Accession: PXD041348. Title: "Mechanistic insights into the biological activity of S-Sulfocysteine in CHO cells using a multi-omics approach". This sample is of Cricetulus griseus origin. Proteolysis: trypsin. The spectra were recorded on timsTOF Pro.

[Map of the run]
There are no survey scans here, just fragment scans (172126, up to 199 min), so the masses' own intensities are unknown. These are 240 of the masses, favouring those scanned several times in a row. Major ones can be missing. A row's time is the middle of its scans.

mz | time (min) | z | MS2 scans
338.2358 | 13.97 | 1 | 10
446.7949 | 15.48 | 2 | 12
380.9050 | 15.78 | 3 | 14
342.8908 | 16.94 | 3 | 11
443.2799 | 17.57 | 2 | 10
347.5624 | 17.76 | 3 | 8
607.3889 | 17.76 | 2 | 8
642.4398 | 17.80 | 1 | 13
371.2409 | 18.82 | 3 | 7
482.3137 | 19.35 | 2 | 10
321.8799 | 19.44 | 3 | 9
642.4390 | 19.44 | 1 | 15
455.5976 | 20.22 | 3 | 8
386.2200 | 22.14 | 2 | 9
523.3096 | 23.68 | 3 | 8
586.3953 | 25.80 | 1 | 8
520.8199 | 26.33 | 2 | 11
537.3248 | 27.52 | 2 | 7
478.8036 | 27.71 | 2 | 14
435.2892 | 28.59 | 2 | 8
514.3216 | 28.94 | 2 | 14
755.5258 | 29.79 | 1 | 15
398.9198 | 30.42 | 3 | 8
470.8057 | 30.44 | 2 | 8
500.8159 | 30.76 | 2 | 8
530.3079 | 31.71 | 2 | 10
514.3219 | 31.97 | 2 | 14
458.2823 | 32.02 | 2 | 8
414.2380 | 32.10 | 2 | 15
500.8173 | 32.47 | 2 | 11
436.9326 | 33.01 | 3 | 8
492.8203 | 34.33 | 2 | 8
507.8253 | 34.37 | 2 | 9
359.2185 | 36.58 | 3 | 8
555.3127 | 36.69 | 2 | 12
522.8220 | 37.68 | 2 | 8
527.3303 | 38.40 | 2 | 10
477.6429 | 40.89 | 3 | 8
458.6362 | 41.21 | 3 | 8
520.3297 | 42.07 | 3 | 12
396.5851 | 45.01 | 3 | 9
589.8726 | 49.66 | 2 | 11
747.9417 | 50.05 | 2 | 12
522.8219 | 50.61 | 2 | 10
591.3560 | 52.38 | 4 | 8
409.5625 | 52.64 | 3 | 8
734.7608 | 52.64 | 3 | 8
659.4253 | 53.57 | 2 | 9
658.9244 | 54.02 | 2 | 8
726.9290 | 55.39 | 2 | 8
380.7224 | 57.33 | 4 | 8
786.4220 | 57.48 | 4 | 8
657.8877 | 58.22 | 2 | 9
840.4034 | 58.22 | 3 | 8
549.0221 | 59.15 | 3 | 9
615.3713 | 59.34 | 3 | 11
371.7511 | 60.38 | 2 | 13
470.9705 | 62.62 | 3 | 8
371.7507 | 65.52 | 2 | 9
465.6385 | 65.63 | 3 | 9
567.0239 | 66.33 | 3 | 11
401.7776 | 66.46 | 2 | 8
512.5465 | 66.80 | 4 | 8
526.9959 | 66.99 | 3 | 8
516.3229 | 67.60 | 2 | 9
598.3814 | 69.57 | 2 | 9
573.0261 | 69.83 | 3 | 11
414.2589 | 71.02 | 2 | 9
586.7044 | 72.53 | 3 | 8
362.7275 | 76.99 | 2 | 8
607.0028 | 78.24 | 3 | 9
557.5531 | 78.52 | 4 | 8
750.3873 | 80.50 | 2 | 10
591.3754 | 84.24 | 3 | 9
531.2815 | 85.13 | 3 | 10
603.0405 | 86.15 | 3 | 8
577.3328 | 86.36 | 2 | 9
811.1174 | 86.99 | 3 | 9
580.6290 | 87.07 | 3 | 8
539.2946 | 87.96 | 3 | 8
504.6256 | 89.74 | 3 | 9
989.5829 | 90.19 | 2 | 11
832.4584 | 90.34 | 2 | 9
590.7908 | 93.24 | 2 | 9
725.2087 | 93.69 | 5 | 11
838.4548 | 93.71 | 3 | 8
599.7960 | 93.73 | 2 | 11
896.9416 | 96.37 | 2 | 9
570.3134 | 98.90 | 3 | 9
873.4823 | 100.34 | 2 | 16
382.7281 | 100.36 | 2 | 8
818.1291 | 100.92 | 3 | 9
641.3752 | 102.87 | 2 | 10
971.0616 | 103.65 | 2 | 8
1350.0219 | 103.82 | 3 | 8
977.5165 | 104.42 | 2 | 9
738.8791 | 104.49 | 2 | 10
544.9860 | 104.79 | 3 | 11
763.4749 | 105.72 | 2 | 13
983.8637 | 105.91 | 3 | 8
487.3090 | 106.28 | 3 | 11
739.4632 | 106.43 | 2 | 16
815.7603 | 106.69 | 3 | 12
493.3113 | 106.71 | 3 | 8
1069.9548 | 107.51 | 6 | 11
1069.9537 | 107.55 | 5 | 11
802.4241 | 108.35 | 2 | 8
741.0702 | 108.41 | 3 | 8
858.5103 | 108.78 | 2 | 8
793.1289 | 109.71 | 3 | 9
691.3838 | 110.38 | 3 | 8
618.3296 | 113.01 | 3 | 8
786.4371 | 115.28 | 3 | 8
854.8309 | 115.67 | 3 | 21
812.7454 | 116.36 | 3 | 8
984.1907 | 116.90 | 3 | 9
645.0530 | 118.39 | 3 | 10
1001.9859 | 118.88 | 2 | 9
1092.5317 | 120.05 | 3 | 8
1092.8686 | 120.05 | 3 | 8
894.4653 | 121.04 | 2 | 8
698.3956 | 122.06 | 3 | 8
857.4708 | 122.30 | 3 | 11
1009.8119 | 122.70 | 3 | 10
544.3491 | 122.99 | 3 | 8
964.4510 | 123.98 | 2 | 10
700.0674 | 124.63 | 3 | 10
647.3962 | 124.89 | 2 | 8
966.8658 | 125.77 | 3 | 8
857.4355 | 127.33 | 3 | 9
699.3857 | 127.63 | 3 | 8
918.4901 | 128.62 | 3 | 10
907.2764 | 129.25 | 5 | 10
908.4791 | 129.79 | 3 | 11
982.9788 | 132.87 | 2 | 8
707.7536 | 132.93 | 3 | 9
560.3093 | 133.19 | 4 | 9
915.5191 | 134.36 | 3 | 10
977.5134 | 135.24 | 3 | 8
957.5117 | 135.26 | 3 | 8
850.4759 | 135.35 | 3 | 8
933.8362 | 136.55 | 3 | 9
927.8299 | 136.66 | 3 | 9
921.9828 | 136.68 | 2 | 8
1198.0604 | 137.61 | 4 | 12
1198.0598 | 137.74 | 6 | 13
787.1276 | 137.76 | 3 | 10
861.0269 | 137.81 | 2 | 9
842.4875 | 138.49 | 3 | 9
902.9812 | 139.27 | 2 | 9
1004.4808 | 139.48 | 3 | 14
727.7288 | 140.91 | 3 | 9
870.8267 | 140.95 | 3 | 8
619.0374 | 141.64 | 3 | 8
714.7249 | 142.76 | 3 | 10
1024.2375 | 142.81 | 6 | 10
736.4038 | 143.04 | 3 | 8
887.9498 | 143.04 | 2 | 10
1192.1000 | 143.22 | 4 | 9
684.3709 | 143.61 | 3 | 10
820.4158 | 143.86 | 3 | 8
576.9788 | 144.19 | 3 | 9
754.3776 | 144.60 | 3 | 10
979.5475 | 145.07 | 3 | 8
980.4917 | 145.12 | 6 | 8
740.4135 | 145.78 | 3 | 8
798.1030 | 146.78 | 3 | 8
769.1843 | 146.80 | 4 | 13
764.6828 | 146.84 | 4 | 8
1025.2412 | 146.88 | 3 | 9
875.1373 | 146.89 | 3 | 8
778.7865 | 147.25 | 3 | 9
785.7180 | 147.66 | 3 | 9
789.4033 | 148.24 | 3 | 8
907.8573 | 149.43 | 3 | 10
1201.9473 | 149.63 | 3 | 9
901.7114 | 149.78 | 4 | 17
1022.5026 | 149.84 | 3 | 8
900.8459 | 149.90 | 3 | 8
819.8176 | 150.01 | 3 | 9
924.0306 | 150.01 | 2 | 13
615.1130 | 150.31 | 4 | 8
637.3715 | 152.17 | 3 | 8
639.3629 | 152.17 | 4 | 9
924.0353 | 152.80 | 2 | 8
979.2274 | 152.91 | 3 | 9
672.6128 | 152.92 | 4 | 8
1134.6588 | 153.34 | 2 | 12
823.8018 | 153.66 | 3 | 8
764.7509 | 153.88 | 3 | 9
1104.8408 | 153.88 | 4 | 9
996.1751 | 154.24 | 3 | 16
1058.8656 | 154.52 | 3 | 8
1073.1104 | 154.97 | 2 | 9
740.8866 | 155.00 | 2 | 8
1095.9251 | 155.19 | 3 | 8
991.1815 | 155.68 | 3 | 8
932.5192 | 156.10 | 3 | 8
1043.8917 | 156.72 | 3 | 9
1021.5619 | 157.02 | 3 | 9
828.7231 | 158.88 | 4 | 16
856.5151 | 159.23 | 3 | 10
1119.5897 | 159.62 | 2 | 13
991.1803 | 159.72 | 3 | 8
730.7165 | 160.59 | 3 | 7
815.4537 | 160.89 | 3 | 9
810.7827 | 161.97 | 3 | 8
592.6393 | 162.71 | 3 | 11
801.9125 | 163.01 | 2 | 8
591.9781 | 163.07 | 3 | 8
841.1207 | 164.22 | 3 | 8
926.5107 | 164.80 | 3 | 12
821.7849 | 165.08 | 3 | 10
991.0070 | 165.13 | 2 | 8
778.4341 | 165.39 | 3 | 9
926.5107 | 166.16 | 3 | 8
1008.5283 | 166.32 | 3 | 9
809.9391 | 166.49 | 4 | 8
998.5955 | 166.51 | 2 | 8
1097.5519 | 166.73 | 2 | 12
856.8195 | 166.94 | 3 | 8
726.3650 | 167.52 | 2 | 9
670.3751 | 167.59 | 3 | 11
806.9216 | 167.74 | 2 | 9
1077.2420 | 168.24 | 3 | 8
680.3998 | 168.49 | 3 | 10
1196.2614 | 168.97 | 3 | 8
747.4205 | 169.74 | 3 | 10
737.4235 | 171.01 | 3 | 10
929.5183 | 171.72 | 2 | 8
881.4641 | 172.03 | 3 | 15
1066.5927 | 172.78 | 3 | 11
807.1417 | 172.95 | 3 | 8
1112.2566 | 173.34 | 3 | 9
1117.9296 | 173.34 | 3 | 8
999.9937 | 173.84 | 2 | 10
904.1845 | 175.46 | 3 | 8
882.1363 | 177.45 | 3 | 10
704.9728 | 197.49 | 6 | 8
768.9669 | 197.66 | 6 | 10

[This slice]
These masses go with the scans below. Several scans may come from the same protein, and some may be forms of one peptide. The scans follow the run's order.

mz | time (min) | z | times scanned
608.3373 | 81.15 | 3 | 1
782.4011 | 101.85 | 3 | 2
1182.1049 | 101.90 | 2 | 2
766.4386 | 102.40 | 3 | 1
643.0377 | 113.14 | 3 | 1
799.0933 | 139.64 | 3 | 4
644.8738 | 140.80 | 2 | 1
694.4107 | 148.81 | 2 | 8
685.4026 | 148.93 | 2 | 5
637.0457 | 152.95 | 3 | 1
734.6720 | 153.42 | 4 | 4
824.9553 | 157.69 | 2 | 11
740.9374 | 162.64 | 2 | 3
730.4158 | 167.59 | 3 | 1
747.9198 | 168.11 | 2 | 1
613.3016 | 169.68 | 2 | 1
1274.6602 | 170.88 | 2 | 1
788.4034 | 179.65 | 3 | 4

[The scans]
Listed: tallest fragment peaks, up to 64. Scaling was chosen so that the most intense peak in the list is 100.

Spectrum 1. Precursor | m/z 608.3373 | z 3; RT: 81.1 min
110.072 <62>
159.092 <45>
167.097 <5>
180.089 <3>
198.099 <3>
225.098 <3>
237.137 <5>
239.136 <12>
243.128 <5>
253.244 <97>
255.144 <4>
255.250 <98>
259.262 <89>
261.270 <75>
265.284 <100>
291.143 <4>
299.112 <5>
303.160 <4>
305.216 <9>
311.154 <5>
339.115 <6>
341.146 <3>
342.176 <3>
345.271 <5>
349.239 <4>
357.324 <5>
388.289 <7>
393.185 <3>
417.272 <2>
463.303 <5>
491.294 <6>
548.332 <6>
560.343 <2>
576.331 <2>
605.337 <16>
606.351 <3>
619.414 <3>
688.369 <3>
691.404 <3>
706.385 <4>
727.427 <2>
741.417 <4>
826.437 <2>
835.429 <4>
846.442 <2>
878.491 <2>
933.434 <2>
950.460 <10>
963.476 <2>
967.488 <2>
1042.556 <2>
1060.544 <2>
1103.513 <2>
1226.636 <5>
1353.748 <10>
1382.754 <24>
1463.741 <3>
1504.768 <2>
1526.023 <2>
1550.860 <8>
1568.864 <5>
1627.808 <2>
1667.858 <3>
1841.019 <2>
Peaks accounted for:
ion	m/z
y2+	255.144
y3+	342.176
b1+	491.294
b2+	605.337
b3+	706.385
b4+	835.429
b5+	950.460
b6+	1382.754
b7++	741.417
b8+	1568.864
y2-H2O+	237.137
b3-H2O+	688.369
b5-NH3+	933.434
b8-H2O+	1550.860
a1+	463.303
int. K[+304.2071]VS	619.414
immonium H	110.072
immonium W	159.092
intact tag	305.216
Candidate peptides:
1. [+304.2071]-WNTEDK[+304.2071]VSHV | 95%

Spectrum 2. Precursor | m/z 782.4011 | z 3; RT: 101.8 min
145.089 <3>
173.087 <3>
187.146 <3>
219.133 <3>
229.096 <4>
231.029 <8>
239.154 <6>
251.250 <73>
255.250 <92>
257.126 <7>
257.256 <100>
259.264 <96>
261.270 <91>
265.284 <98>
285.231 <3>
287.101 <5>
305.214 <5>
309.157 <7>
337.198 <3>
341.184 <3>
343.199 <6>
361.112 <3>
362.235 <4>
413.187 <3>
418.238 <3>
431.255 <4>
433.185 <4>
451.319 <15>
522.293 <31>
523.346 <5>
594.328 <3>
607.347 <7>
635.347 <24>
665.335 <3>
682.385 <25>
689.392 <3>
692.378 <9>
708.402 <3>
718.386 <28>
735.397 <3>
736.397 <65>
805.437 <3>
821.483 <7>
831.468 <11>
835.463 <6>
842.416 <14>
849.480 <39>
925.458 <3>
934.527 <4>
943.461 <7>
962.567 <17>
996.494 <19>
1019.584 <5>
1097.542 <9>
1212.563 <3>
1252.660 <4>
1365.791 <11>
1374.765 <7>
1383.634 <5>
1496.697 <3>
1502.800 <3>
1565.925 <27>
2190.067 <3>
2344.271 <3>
Peaks accounted for:
ion	m/z
y1+	451.319
y3+	682.385
y4+	842.416
y5+	943.461
y7+	1097.542
y8+	1212.563
y11+	1383.634
b1+	362.235
b3+	635.347
b4+	736.397
b5+	849.480
b6+	962.567
b7+	1019.584
y5-H2O+	925.458
y6-H2O+	996.494
b4-H2O+	718.386
b5-H2O+	831.468
a4+	708.402
a5+	821.483
intact tag	305.214
Candidate peptides:
1. [+304.2071]-GC[+57.0215]ITIIGGGDT[-18.0106]ATC[+57.0215]C[+57.0215]AK[+304.2071] | 45%
2. [+304.2071]-GC[+57.0215]ITIIGGGDTAT[-18.0106]C[+57.0215]C[+57.0215]AK[+304.2071] | 25%
Same sequence; the site is what is uncertain.

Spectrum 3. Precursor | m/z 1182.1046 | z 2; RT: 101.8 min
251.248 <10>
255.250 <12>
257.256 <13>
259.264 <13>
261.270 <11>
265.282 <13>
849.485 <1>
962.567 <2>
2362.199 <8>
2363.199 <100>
Peaks accounted for:
ion	m/z
b5+	849.485
b6+	962.567
prec+	2363.199
Candidate peptides:
1. [+304.2071]-GC[+57.0215]ITIIGGGDTATC[+57.0215]C[+57.0215]AK[+304.2071] | 60%

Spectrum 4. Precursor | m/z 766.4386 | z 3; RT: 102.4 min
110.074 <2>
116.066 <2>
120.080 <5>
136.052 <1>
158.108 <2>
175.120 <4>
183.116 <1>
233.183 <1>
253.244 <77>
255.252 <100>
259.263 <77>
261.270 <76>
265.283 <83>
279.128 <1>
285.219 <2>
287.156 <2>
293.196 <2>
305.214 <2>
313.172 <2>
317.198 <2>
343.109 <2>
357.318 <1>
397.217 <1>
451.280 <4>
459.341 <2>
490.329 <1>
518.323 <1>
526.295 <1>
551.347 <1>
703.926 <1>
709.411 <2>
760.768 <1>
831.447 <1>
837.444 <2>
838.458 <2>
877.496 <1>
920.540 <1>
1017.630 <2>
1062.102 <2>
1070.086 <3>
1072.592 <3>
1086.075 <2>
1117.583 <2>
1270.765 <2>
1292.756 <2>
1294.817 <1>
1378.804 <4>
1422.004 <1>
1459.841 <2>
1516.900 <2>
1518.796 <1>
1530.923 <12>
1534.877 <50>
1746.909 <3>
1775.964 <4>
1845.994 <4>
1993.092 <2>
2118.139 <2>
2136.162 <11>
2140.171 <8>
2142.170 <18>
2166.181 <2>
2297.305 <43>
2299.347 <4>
Peaks accounted for:
ion	m/z
y7+	1459.841
y10+	1746.909
y11+	1845.994
b2+	551.347
b5+	838.458
b6+	1270.765
b7++	709.411
b9++	831.447
b10+	1775.964
prec-NH3+++	760.768
immonium F	120.080
intact tag	305.214
Candidate peptides:
1. [+304.2071]-FVTADK[+304.2071]FDENAK[+304.2071] | 50%

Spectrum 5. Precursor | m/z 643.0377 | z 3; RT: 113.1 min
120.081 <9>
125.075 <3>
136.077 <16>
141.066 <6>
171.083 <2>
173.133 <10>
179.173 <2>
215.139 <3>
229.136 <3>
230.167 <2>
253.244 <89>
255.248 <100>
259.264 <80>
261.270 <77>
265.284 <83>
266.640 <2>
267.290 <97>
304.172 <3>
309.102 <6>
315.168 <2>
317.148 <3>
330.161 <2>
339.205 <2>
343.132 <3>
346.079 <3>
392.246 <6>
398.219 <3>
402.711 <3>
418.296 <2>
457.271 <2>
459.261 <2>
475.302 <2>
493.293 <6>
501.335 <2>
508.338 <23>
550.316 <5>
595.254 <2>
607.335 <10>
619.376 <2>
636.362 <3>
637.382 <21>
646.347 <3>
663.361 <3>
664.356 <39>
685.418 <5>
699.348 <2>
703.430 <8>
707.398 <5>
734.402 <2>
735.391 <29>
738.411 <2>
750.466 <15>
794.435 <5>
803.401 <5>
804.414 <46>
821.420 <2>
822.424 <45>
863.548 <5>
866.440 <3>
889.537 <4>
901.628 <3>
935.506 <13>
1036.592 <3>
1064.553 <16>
Peaks accounted for:
ion	m/z
y2+	508.338
y3+	637.382
y4+	750.466
y5+	863.548
b1+	392.246
b2+	493.293
b3+	550.316
b4+	607.335
b5+	664.356
b6+	735.391
b7+	822.424
b8+	935.506
b9+	1064.553
y3-H2O+	619.376
b5-H2O+	646.347
b7-H2O+	804.414
a5+	636.362
a6+	707.398
a7+	794.435
Candidate peptides:
1. [+304.2071]-STGGGASLELLEGK[+304.2071] | 99%

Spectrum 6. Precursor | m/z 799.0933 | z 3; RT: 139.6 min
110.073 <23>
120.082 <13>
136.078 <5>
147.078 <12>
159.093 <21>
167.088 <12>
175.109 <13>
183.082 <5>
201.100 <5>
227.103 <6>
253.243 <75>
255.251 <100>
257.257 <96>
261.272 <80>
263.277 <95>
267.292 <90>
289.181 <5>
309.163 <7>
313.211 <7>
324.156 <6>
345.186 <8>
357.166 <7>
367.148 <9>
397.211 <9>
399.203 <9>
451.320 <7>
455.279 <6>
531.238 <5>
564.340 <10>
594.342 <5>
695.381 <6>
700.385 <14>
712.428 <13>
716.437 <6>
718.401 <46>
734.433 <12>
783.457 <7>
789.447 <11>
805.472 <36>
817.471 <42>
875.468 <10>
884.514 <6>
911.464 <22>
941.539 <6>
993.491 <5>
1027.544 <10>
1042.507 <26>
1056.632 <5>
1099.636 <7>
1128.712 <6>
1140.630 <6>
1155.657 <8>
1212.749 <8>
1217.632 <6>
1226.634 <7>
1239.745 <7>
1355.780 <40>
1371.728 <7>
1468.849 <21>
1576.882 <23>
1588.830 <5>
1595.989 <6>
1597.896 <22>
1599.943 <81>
Peaks accounted for:
ion	m/z
y1+	451.320
y3+	712.428
y4+	783.457
y5+	884.514
y6+	941.539
b3+	594.342
b4+	695.381
b6+	911.464
b7+	1042.507
b9+	1226.634
immonium F	120.082
Candidate peptides:
1. [+304.2071]-STTTTDMIAEVGTAFNK[+304.2071] | 90%

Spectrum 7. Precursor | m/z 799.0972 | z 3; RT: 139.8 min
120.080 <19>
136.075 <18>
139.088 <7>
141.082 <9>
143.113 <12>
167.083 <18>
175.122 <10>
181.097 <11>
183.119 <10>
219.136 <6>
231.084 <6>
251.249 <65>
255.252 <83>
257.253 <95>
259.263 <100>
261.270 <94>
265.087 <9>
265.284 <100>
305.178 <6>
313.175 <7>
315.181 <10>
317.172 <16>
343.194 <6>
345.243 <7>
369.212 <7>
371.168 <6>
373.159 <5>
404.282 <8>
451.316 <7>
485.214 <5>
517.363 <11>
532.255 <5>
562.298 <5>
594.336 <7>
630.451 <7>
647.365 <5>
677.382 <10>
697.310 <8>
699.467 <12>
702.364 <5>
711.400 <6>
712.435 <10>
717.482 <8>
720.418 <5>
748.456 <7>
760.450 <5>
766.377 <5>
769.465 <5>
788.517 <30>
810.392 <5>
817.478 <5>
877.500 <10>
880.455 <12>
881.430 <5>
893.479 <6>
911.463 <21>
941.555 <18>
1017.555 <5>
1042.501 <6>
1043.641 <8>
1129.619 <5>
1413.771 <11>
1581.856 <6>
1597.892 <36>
Same precursor as scan 6 and at about the same time. The peaks in common include that scan's b3+, b6+, b7+, y1+, y3+ and y6+.
Peaks accounted for:
ion	m/z
y1+	451.316
y3+	712.435
y6+	941.555
y10++	677.382
b3+	594.336
b6+	911.463
b7+	1042.501
y12-H2O+	1581.856
immonium F	120.080
Candidate peptides:
1. [+304.2071]-STTTTDMIAEVGTAFNK[+304.2071] | 90%

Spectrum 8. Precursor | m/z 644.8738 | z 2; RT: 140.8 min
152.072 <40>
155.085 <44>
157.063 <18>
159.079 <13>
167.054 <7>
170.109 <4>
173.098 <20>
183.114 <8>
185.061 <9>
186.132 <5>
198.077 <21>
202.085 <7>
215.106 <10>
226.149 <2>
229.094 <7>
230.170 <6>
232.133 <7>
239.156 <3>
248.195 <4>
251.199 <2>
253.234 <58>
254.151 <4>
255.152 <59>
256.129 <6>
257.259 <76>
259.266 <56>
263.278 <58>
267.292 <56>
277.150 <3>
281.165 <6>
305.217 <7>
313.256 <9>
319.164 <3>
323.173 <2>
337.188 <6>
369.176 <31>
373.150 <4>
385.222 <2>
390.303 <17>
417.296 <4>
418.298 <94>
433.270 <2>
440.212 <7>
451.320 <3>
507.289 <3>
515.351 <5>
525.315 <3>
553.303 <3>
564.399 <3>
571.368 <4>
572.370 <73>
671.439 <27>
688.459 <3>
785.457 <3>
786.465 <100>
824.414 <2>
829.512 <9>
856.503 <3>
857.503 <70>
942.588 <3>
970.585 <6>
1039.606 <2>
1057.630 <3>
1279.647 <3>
Peaks accounted for:
ion	m/z
y2+	232.133
y3+	319.164
b1+	418.298
b2+	515.351
b3+	572.370
b4+	671.439
b5+	786.465
b6+	857.503
b7+	970.585
b8+	1057.630
y2-NH3+	215.106
b8-H2O+	1039.606
a1+	390.303
a6+	829.512
a7+	942.588
int. PGV	254.151
int. PGVD	369.176
int. PGVDA	440.212
Candidate peptides:
1. [+304.2071]-LPGVDALSNV | 99%

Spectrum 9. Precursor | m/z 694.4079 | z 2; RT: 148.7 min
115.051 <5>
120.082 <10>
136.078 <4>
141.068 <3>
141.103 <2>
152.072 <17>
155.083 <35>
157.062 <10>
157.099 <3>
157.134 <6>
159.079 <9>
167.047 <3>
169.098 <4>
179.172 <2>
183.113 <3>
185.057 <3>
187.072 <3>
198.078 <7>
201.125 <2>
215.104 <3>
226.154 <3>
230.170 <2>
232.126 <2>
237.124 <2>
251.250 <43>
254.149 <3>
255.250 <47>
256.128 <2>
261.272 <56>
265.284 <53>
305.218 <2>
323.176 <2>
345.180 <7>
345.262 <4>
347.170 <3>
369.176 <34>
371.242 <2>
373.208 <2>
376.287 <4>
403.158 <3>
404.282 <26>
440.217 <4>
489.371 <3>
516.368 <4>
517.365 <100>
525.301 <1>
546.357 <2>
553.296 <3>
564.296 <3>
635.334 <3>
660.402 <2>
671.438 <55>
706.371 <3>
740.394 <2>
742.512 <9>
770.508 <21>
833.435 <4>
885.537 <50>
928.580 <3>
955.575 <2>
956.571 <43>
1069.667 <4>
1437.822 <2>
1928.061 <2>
Compared with scan 8, this peptide measures about 99.07 Da heavier. Shared peaks include that scan's y2+. Moved by the same mass: scan 8's b1+ to 517.365 (b2+ here), b3+ to 671.438 (b4+ here), b4+ to 770.508 (b5+ here), b5+ to 885.537 (b6+ here), b6+ to 956.571 (b7+ here).
Peaks accounted for:
ion	m/z
y2+	232.126
b1+	404.282
b2+	517.365
b4+	671.438
b5+	770.508
b6+	885.537
b7+	956.571
b8+	1069.667
y2-NH3+	215.104
a1+	376.287
a2+	489.371
a5+	742.512
a7+	928.580
int. PG	155.083
int. LS-H2O	183.113
int. DA	187.072
int. LS	201.125
int. PGV	254.149
int. PGVD	369.176
int. PGVDAL	553.296
Candidate peptides:
1. [+304.2071]-VLPGVDALSNV | 99%

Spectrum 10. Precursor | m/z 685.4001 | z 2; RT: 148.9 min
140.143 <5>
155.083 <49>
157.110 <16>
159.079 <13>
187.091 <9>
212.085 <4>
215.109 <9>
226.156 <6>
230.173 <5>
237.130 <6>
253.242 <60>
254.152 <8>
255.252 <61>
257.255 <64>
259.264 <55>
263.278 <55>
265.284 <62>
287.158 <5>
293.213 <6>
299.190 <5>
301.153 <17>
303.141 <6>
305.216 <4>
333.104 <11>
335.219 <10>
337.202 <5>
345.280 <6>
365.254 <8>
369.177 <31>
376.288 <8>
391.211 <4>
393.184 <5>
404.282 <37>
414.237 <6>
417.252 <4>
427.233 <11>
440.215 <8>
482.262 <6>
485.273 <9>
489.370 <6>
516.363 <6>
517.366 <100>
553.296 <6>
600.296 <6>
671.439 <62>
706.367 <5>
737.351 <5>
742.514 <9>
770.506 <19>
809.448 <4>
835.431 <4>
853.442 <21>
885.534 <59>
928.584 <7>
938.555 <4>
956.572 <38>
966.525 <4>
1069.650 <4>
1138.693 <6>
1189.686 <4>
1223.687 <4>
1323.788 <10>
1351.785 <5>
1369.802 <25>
Against scan 9, this peptide measures about 18.02 Da lighter. The peaks in common include scan 9's b1+, b2+, b4+, b5+, b6+, b7+ and b8+.
Peaks accounted for:
ion	m/z
y3+	301.153
y4+	414.237
y5+	485.273
y6+	600.296
y9+	853.442
y10+	966.525
b1+	404.282
b2+	517.366
b4+	671.439
b5+	770.506
b6+	885.534
b7+	956.572
b8+	1069.650
b9+	1138.693
y9-H2O+	835.431
b7-H2O+	938.555
a1+	376.288
a2+	489.370
a5+	742.514
prec+	1369.802
int. PGV	254.152
int. PGVD	369.177
int. PGVDA	440.215
int. PGVDAL	553.296
intact tag	305.216
Candidate peptides:
1. [+304.2071]-VLPGVDALS[-18.0106]NV | 85%

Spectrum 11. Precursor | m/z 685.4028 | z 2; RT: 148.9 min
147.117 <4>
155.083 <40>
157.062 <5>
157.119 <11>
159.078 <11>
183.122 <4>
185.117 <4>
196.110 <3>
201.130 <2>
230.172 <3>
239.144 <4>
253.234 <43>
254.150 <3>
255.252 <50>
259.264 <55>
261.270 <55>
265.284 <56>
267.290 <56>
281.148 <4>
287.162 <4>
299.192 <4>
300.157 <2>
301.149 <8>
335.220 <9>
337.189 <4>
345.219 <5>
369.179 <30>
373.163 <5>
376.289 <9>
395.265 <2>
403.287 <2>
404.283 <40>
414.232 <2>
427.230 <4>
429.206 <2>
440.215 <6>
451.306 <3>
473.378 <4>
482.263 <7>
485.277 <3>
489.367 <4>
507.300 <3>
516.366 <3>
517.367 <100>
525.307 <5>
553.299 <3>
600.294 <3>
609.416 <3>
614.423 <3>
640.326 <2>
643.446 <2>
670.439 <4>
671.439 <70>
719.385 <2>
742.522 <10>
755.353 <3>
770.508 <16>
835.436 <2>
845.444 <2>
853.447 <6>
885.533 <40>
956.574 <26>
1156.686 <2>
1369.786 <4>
Peaks accounted for:
ion	m/z
y3+	301.149
y4+	414.232
y5+	485.277
y6+	600.294
y9+	853.447
b1+	404.283
b2+	517.367
b3+	614.423
b4+	671.439
b5+	770.508
b6+	885.533
b7+	956.574
y9-H2O+	835.436
a1+	376.289
a2+	489.367
a4+	643.446
int. PGV	254.150
int. DAL	300.157
int. PGVD	369.179
int. PGVDA	440.215
int. PGVDAL	553.299
Candidate peptides:
1. [+304.2071]-VLPGVDALS[-18.0106]NV | 35%

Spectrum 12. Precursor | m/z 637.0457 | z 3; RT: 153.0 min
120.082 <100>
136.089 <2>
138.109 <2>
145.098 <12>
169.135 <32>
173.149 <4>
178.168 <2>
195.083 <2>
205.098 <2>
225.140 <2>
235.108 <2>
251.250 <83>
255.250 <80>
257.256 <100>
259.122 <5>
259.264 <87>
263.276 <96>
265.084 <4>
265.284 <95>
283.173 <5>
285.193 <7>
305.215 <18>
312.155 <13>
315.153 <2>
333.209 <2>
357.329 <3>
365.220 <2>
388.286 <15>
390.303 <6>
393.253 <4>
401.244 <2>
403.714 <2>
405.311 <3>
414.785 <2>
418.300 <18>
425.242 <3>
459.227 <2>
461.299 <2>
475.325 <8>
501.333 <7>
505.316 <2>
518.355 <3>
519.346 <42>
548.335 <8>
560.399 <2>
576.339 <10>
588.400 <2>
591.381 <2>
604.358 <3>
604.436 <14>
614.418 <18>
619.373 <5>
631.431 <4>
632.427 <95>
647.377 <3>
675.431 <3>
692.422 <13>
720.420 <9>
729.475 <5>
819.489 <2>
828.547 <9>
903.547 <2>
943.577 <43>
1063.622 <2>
Peaks accounted for:
ion	m/z
y2+	548.335
y3+	619.373
y4+	720.420
y5+	819.489
b1+	418.300
b2+	519.346
b3+	632.427
b4+	729.475
b5+	828.547
b6+	943.577
y5-H2O++	401.244
b2-H2O+	501.333
b3-H2O+	614.418
a1+	390.303
a3+	604.436
int. PVD	312.155
int. LPVD	425.242
immonium F	120.082
intact tag	305.215
Candidate peptides:
1. [+304.2071]-ITLPVDFVTAD[-18.0106]K[+304.2071] | 85%

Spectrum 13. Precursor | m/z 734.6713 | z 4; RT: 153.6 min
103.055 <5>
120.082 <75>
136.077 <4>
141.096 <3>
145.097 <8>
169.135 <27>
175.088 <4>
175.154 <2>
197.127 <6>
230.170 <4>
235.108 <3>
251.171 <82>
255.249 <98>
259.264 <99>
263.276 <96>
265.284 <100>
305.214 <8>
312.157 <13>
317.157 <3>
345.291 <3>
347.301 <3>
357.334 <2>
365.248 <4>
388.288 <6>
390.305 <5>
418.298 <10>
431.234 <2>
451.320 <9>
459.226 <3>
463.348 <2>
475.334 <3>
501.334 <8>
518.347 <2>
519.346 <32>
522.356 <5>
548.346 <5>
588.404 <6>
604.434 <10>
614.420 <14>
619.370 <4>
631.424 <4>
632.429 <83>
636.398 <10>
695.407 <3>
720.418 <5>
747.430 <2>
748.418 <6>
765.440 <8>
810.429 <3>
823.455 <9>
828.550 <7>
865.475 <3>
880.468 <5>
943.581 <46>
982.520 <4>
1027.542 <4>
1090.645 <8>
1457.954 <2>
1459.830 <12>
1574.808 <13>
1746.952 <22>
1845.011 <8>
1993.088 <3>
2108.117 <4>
Relative to scan 12, this peptide measures about 1026.54 Da heavier. Recurring here: that scan's b1+, b2+, b3+, b5+ and b6+. Shifted by that mass: that scan's y4+ to 1746.952 (y10+ here).
Peaks accounted for:
ion	m/z
y1+	451.320
y2+	522.356
y3+	636.398
y4+	765.440
y5+	880.468
y6+	1027.542
y7+	1459.830
y9++	823.455
y10+	1746.952
y12+	1993.088
y13+	2108.117
b1+	418.298
b2+	519.346
b3+	632.429
b5+	828.550
b6+	943.581
b7+	1090.645
y3-NH3+	619.370
y4-H2O+	747.430
y4-NH3+	748.418
b2-H2O+	501.334
b3-H2O+	614.420
a1+	390.305
a3+	604.434
int. PVD	312.157
int. PVDF	459.226
int. DK[+304.2071]F	695.407
int. TADK[+304.2071]	720.418
int. DK[+304.2071]FD	810.429
immonium F	120.082
intact tag	305.214
Candidate peptides:
1. [+304.2071]-ITLPVDFVTADK[+304.2071]FDENAK[+304.2071] | 99%

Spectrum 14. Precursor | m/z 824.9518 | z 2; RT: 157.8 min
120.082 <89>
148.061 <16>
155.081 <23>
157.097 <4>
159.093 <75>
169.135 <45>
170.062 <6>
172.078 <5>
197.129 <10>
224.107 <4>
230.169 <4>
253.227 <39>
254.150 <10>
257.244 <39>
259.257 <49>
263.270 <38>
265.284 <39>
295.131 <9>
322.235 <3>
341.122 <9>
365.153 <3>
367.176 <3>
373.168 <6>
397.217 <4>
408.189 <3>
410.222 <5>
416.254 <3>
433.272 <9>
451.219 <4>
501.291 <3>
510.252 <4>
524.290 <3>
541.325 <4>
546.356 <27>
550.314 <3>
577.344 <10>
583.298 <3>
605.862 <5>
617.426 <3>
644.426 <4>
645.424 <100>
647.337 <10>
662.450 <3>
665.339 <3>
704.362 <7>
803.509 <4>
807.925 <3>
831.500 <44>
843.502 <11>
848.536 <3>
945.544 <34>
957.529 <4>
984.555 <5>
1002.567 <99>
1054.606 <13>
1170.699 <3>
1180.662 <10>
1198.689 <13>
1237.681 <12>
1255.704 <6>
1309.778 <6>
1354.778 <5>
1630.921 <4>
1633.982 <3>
Peaks accounted for:
ion	m/z
y1+	148.061
y2+	295.131
y4+	451.219
y6+	647.337
y7+	704.362
b1+	433.272
b2+	546.356
b3+	645.424
b4+	831.500
b5+	945.544
b6+	1002.567
b8+	1198.689
b9+	1255.704
b10+	1354.778
b6-H2O+	984.555
b8-H2O+	1180.662
b9-H2O+	1237.681
a3+	617.426
a4+	803.509
a8+	1170.699
int. GP	155.081
int. VG	157.097
int. PV-CO	169.135
int. PV	197.129
int. GPV	254.150
immonium F	120.082
immonium W	159.093
Candidate peptides:
1. [+304.2071]-QIVWNGPVGVFE | 99%

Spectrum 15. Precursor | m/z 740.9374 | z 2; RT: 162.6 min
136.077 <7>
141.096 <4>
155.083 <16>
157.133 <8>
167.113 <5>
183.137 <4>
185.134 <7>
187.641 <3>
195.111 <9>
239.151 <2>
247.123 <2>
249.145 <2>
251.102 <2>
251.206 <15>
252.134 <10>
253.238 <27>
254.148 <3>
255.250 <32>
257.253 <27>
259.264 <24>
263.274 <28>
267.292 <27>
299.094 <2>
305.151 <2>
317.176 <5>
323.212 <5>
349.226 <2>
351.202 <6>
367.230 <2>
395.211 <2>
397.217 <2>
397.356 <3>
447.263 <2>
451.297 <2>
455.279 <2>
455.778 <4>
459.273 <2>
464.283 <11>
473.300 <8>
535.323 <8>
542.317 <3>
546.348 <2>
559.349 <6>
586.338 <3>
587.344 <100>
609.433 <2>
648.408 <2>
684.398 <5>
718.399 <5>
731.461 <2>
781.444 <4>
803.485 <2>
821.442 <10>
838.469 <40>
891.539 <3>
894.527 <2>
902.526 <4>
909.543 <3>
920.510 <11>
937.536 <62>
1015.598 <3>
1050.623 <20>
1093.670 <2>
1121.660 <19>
Peaks accounted for: nothing assigned
Candidate peptides: not identified

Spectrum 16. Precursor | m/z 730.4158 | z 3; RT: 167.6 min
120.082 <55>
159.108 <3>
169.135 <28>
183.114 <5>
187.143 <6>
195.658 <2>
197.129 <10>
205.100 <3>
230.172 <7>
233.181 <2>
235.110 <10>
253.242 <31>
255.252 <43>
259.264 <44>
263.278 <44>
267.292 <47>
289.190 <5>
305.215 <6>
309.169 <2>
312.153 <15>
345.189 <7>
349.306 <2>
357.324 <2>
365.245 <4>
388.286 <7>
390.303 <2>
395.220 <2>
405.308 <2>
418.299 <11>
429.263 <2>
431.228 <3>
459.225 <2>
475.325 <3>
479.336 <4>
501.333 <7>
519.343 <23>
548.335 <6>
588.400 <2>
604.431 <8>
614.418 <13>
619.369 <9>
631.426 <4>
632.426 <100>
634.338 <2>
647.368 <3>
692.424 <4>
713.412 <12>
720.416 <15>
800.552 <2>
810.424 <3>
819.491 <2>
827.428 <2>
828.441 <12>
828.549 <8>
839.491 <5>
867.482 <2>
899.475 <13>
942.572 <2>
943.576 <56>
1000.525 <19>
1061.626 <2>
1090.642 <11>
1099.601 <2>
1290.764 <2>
Relative to scan 13, this peptide measures about 746.43 Da lighter. Recurring here: that scan's b1+, b2+, b3+, b5+, b6+ and b7+. Shifted by that mass: scan 13's y7+ to 713.412 (y3+ here), y10+ to 1000.525 (y6+ here).
Peaks accounted for:
ion	m/z
y3+	713.412
y4+	828.441
y5+	899.475
y6+	1000.525
y7+	1099.601
b1+	418.299
b2+	519.343
b3+	632.426
b5+	828.549
b6+	943.576
b7+	1090.642
b9+	1290.764
y4-H2O+	810.424
y12-NH3++	827.428
b2-H2O+	501.333
b3-H2O+	614.418
a1+	390.303
a3+	604.431
a5+	800.552
int. PV-CO	169.135
int. PV	197.129
int. PVD	312.153
int. PVDF	459.225
int. DK[+304.2071]	548.335
int. ADK[+304.2071]	619.369
int. TADK[+304.2071]	720.416
immonium F	120.082
intact tag	305.215
Candidate peptides:
1. [+304.2071]-ITLPVDFVTADK[+304.2071]FD | 99%

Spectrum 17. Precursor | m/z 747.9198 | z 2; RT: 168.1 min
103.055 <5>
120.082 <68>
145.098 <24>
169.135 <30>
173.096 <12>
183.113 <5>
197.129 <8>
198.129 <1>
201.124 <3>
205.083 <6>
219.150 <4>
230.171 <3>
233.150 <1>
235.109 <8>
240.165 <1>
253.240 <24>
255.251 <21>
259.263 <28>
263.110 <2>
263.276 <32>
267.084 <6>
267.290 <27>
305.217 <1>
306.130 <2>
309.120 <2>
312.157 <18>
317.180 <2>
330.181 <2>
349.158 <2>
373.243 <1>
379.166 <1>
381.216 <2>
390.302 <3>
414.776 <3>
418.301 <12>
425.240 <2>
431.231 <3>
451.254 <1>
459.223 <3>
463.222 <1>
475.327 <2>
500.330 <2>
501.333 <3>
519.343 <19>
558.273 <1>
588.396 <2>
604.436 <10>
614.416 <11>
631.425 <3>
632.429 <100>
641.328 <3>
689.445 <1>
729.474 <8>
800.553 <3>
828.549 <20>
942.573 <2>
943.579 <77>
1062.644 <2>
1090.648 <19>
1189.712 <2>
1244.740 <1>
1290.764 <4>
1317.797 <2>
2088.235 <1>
Compared with scan 16, this peptide measures about 694.40 Da lighter. The peaks in common include scan 16's b1+, b2+, b3+, b5+, b6+, b7+ and b9+. Shifted by that mass: that scan's y6+ to 306.130 (y3+ here).
Peaks accounted for:
ion	m/z
y2+	205.083
y3+	306.130
b1+	418.301
b2+	519.343
b3+	632.429
b4+	729.474
b5+	828.549
b6+	943.579
b7+	1090.648
b8+	1189.712
b9+	1290.764
b2-H2O+	501.333
b3-H2O+	614.416
a1+	390.302
a3+	604.436
a5+	800.553
int. PV-CO	169.135
int. VT-H2O	183.113
int. PV	197.129
int. VT	201.124
int. PVD	312.157
int. LPVD	425.240
int. PVDF	459.223
int. DFVT	463.222
immonium F	120.082
intact tag	305.217
Candidate peptides:
1. [+304.2071]-ITLPVDFVTAD | 99%

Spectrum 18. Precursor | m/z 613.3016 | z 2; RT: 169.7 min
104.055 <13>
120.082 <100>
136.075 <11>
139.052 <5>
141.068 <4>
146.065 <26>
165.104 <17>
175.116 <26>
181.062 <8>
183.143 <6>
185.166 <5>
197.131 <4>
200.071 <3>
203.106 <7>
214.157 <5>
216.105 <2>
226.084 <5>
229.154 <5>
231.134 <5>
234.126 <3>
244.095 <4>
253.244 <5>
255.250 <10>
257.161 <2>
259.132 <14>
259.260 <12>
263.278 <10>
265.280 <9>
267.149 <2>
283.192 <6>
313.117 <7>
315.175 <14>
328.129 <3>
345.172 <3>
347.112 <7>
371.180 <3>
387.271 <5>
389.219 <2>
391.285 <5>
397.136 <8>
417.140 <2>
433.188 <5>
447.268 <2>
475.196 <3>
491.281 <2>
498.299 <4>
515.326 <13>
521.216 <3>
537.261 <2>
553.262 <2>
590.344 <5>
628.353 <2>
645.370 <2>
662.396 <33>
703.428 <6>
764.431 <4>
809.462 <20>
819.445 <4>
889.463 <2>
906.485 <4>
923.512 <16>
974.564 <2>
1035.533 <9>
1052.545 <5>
Peaks accounted for:
ion	m/z
y1+	175.116
y3+	387.271
y4+	515.326
y5+	662.396
y6+	809.462
y7+	923.512
y8+	1052.545
b3+	417.140
y2-NH3+	257.161
y4-NH3+	498.299
y5-NH3+	645.370
y7-NH3+	906.485
y8-NH3+	1035.533
a1+	146.065
int. FQL	389.219
immonium M	104.055
immonium F	120.082
Candidate peptides:
1. [+42.0106]-MENFFQLVR | 99%

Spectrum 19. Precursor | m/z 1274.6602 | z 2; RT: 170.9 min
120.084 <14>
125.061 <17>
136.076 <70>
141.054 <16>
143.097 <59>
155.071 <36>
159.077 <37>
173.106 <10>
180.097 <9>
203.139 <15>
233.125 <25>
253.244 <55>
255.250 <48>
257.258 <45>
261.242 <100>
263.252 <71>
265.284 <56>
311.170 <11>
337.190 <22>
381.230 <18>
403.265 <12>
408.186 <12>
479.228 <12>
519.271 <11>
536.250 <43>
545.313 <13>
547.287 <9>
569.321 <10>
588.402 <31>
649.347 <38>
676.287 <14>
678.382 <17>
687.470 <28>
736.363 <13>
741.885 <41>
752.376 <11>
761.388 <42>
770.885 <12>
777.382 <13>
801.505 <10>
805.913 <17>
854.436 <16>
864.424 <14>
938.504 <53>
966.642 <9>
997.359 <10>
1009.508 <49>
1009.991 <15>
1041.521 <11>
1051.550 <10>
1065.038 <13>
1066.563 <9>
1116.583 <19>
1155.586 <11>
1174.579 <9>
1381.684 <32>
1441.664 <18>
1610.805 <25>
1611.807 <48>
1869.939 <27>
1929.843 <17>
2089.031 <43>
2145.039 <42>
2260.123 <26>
Peaks accounted for:
ion	m/z
y2+	203.139
y7+	678.382
y9+	938.504
y11+	1066.563
b3+	588.402
b4+	687.470
b6+	801.505
b10+	1381.684
b13+	1610.805
b17+	2089.031
immonium Y	136.076
b13+ iso1	1611.807
Candidate peptides:
1. [+304.2071]-IGIVGGC[+57.0215]QEYTGAPYFAGISAL | 90%

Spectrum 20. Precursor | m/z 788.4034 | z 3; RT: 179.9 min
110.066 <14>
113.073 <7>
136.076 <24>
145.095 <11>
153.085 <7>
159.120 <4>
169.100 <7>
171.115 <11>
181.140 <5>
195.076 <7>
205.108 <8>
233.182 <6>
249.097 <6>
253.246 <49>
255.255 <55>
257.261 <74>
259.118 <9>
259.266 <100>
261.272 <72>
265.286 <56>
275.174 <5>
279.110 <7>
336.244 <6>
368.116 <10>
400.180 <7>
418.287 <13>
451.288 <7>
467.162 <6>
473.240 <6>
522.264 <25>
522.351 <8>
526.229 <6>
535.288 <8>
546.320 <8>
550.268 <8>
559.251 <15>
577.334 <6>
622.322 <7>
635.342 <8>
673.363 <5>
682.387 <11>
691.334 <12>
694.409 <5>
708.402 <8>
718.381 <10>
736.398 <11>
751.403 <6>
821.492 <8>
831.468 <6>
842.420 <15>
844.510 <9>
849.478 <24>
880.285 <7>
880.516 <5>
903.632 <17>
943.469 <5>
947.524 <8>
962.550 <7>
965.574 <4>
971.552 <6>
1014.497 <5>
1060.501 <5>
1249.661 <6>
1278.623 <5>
Peaks accounted for:
ion	m/z
y2+	522.351
y3+	682.387
y4+	842.420
y5+	943.469
y6+	1014.497
b2+	522.264
b3+	635.342
b4+	736.398
b5+	849.478
b6+	962.550
b4-H2O+	718.381
b5-H2O+	831.468
a4+	708.402
Candidate peptides:
1. [+304.2071]-GC[+57.0215]ITIIGGGDTATC[+57.0215]C[+57.0215]AK[+304.2071] | 90%

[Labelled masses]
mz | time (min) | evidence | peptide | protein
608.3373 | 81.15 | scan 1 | [+304.2071]-WNTEDK[+304.2071]VSHV | PGK1
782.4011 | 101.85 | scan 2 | [+304.2071]-GC[+57.0215]ITIIGGGDT[-18.0106]ATC[+57.0215]C[+57.0215]AK[+304.2071] (only a guess) | PGK1, if the peptide is right
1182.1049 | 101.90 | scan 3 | [+304.2071]-GC[+57.0215]ITIIGGGDTATC[+57.0215]C[+57.0215]AK[+304.2071] (uncertain) | PGK1, if the peptide is right
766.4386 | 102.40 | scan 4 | [+304.2071]-FVTADK[+304.2071]FDENAK[+304.2071] (only a guess) | PGK1, if the peptide is right
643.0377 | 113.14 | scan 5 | [+304.2071]-STGGGASLELLEGK[+304.2071] | PGK1
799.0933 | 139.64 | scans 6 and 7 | [+304.2071]-STTTTDMIAEVGTAFNK[+304.2071] | Naxd
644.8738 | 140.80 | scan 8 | [+304.2071]-LPGVDALSNV | PGK1
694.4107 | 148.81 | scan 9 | [+304.2071]-VLPGVDALSNV | PGK1
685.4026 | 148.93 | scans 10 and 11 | [+304.2071]-VLPGVDALS[-18.0106]NV | PGK1
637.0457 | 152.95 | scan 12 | [+304.2071]-ITLPVDFVTAD[-18.0106]K[+304.2071] | PGK1
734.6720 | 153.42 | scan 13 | [+304.2071]-ITLPVDFVTADK[+304.2071]FDENAK[+304.2071] | PGK1
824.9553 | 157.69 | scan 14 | [+304.2071]-QIVWNGPVGVFE | PGK1
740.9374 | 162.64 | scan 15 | no label | -
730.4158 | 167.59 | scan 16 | [+304.2071]-ITLPVDFVTADK[+304.2071]FD | PGK1
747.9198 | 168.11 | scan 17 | [+304.2071]-ITLPVDFVTAD | PGK1
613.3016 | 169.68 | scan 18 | [+42.0106]-MENFFQLVR | Naxd
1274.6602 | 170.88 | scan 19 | [+304.2071]-IGIVGGC[+57.0215]QEYTGAPYFAGISAL | Naxd
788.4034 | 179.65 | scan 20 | [+304.2071]-GC[+57.0215]ITIIGGGDTATC[+57.0215]C[+57.0215]AK[+304.2071] | PGK1

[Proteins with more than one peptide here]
- Scans 1, 5, 8, 9, 10, 12, 13, 14, 16, 17 and 20: 10 peptides of Phosphoglycerate kinase 1 (PGK1, P50310). These scans cover residues 280-297, 333-344 and 366-417 of its 417 residues. Scans 2, 3, 4 and 11 may belong here too.
- Scans 6, 7, 18 and 19: 3 peptides of ATP-dependent (S)-NAD(P)H-hydrate dehydratase (Naxd, A0A8C2M7B4). These scans cover residues 71-79, 97-118 and 348-364 of its 368 residues.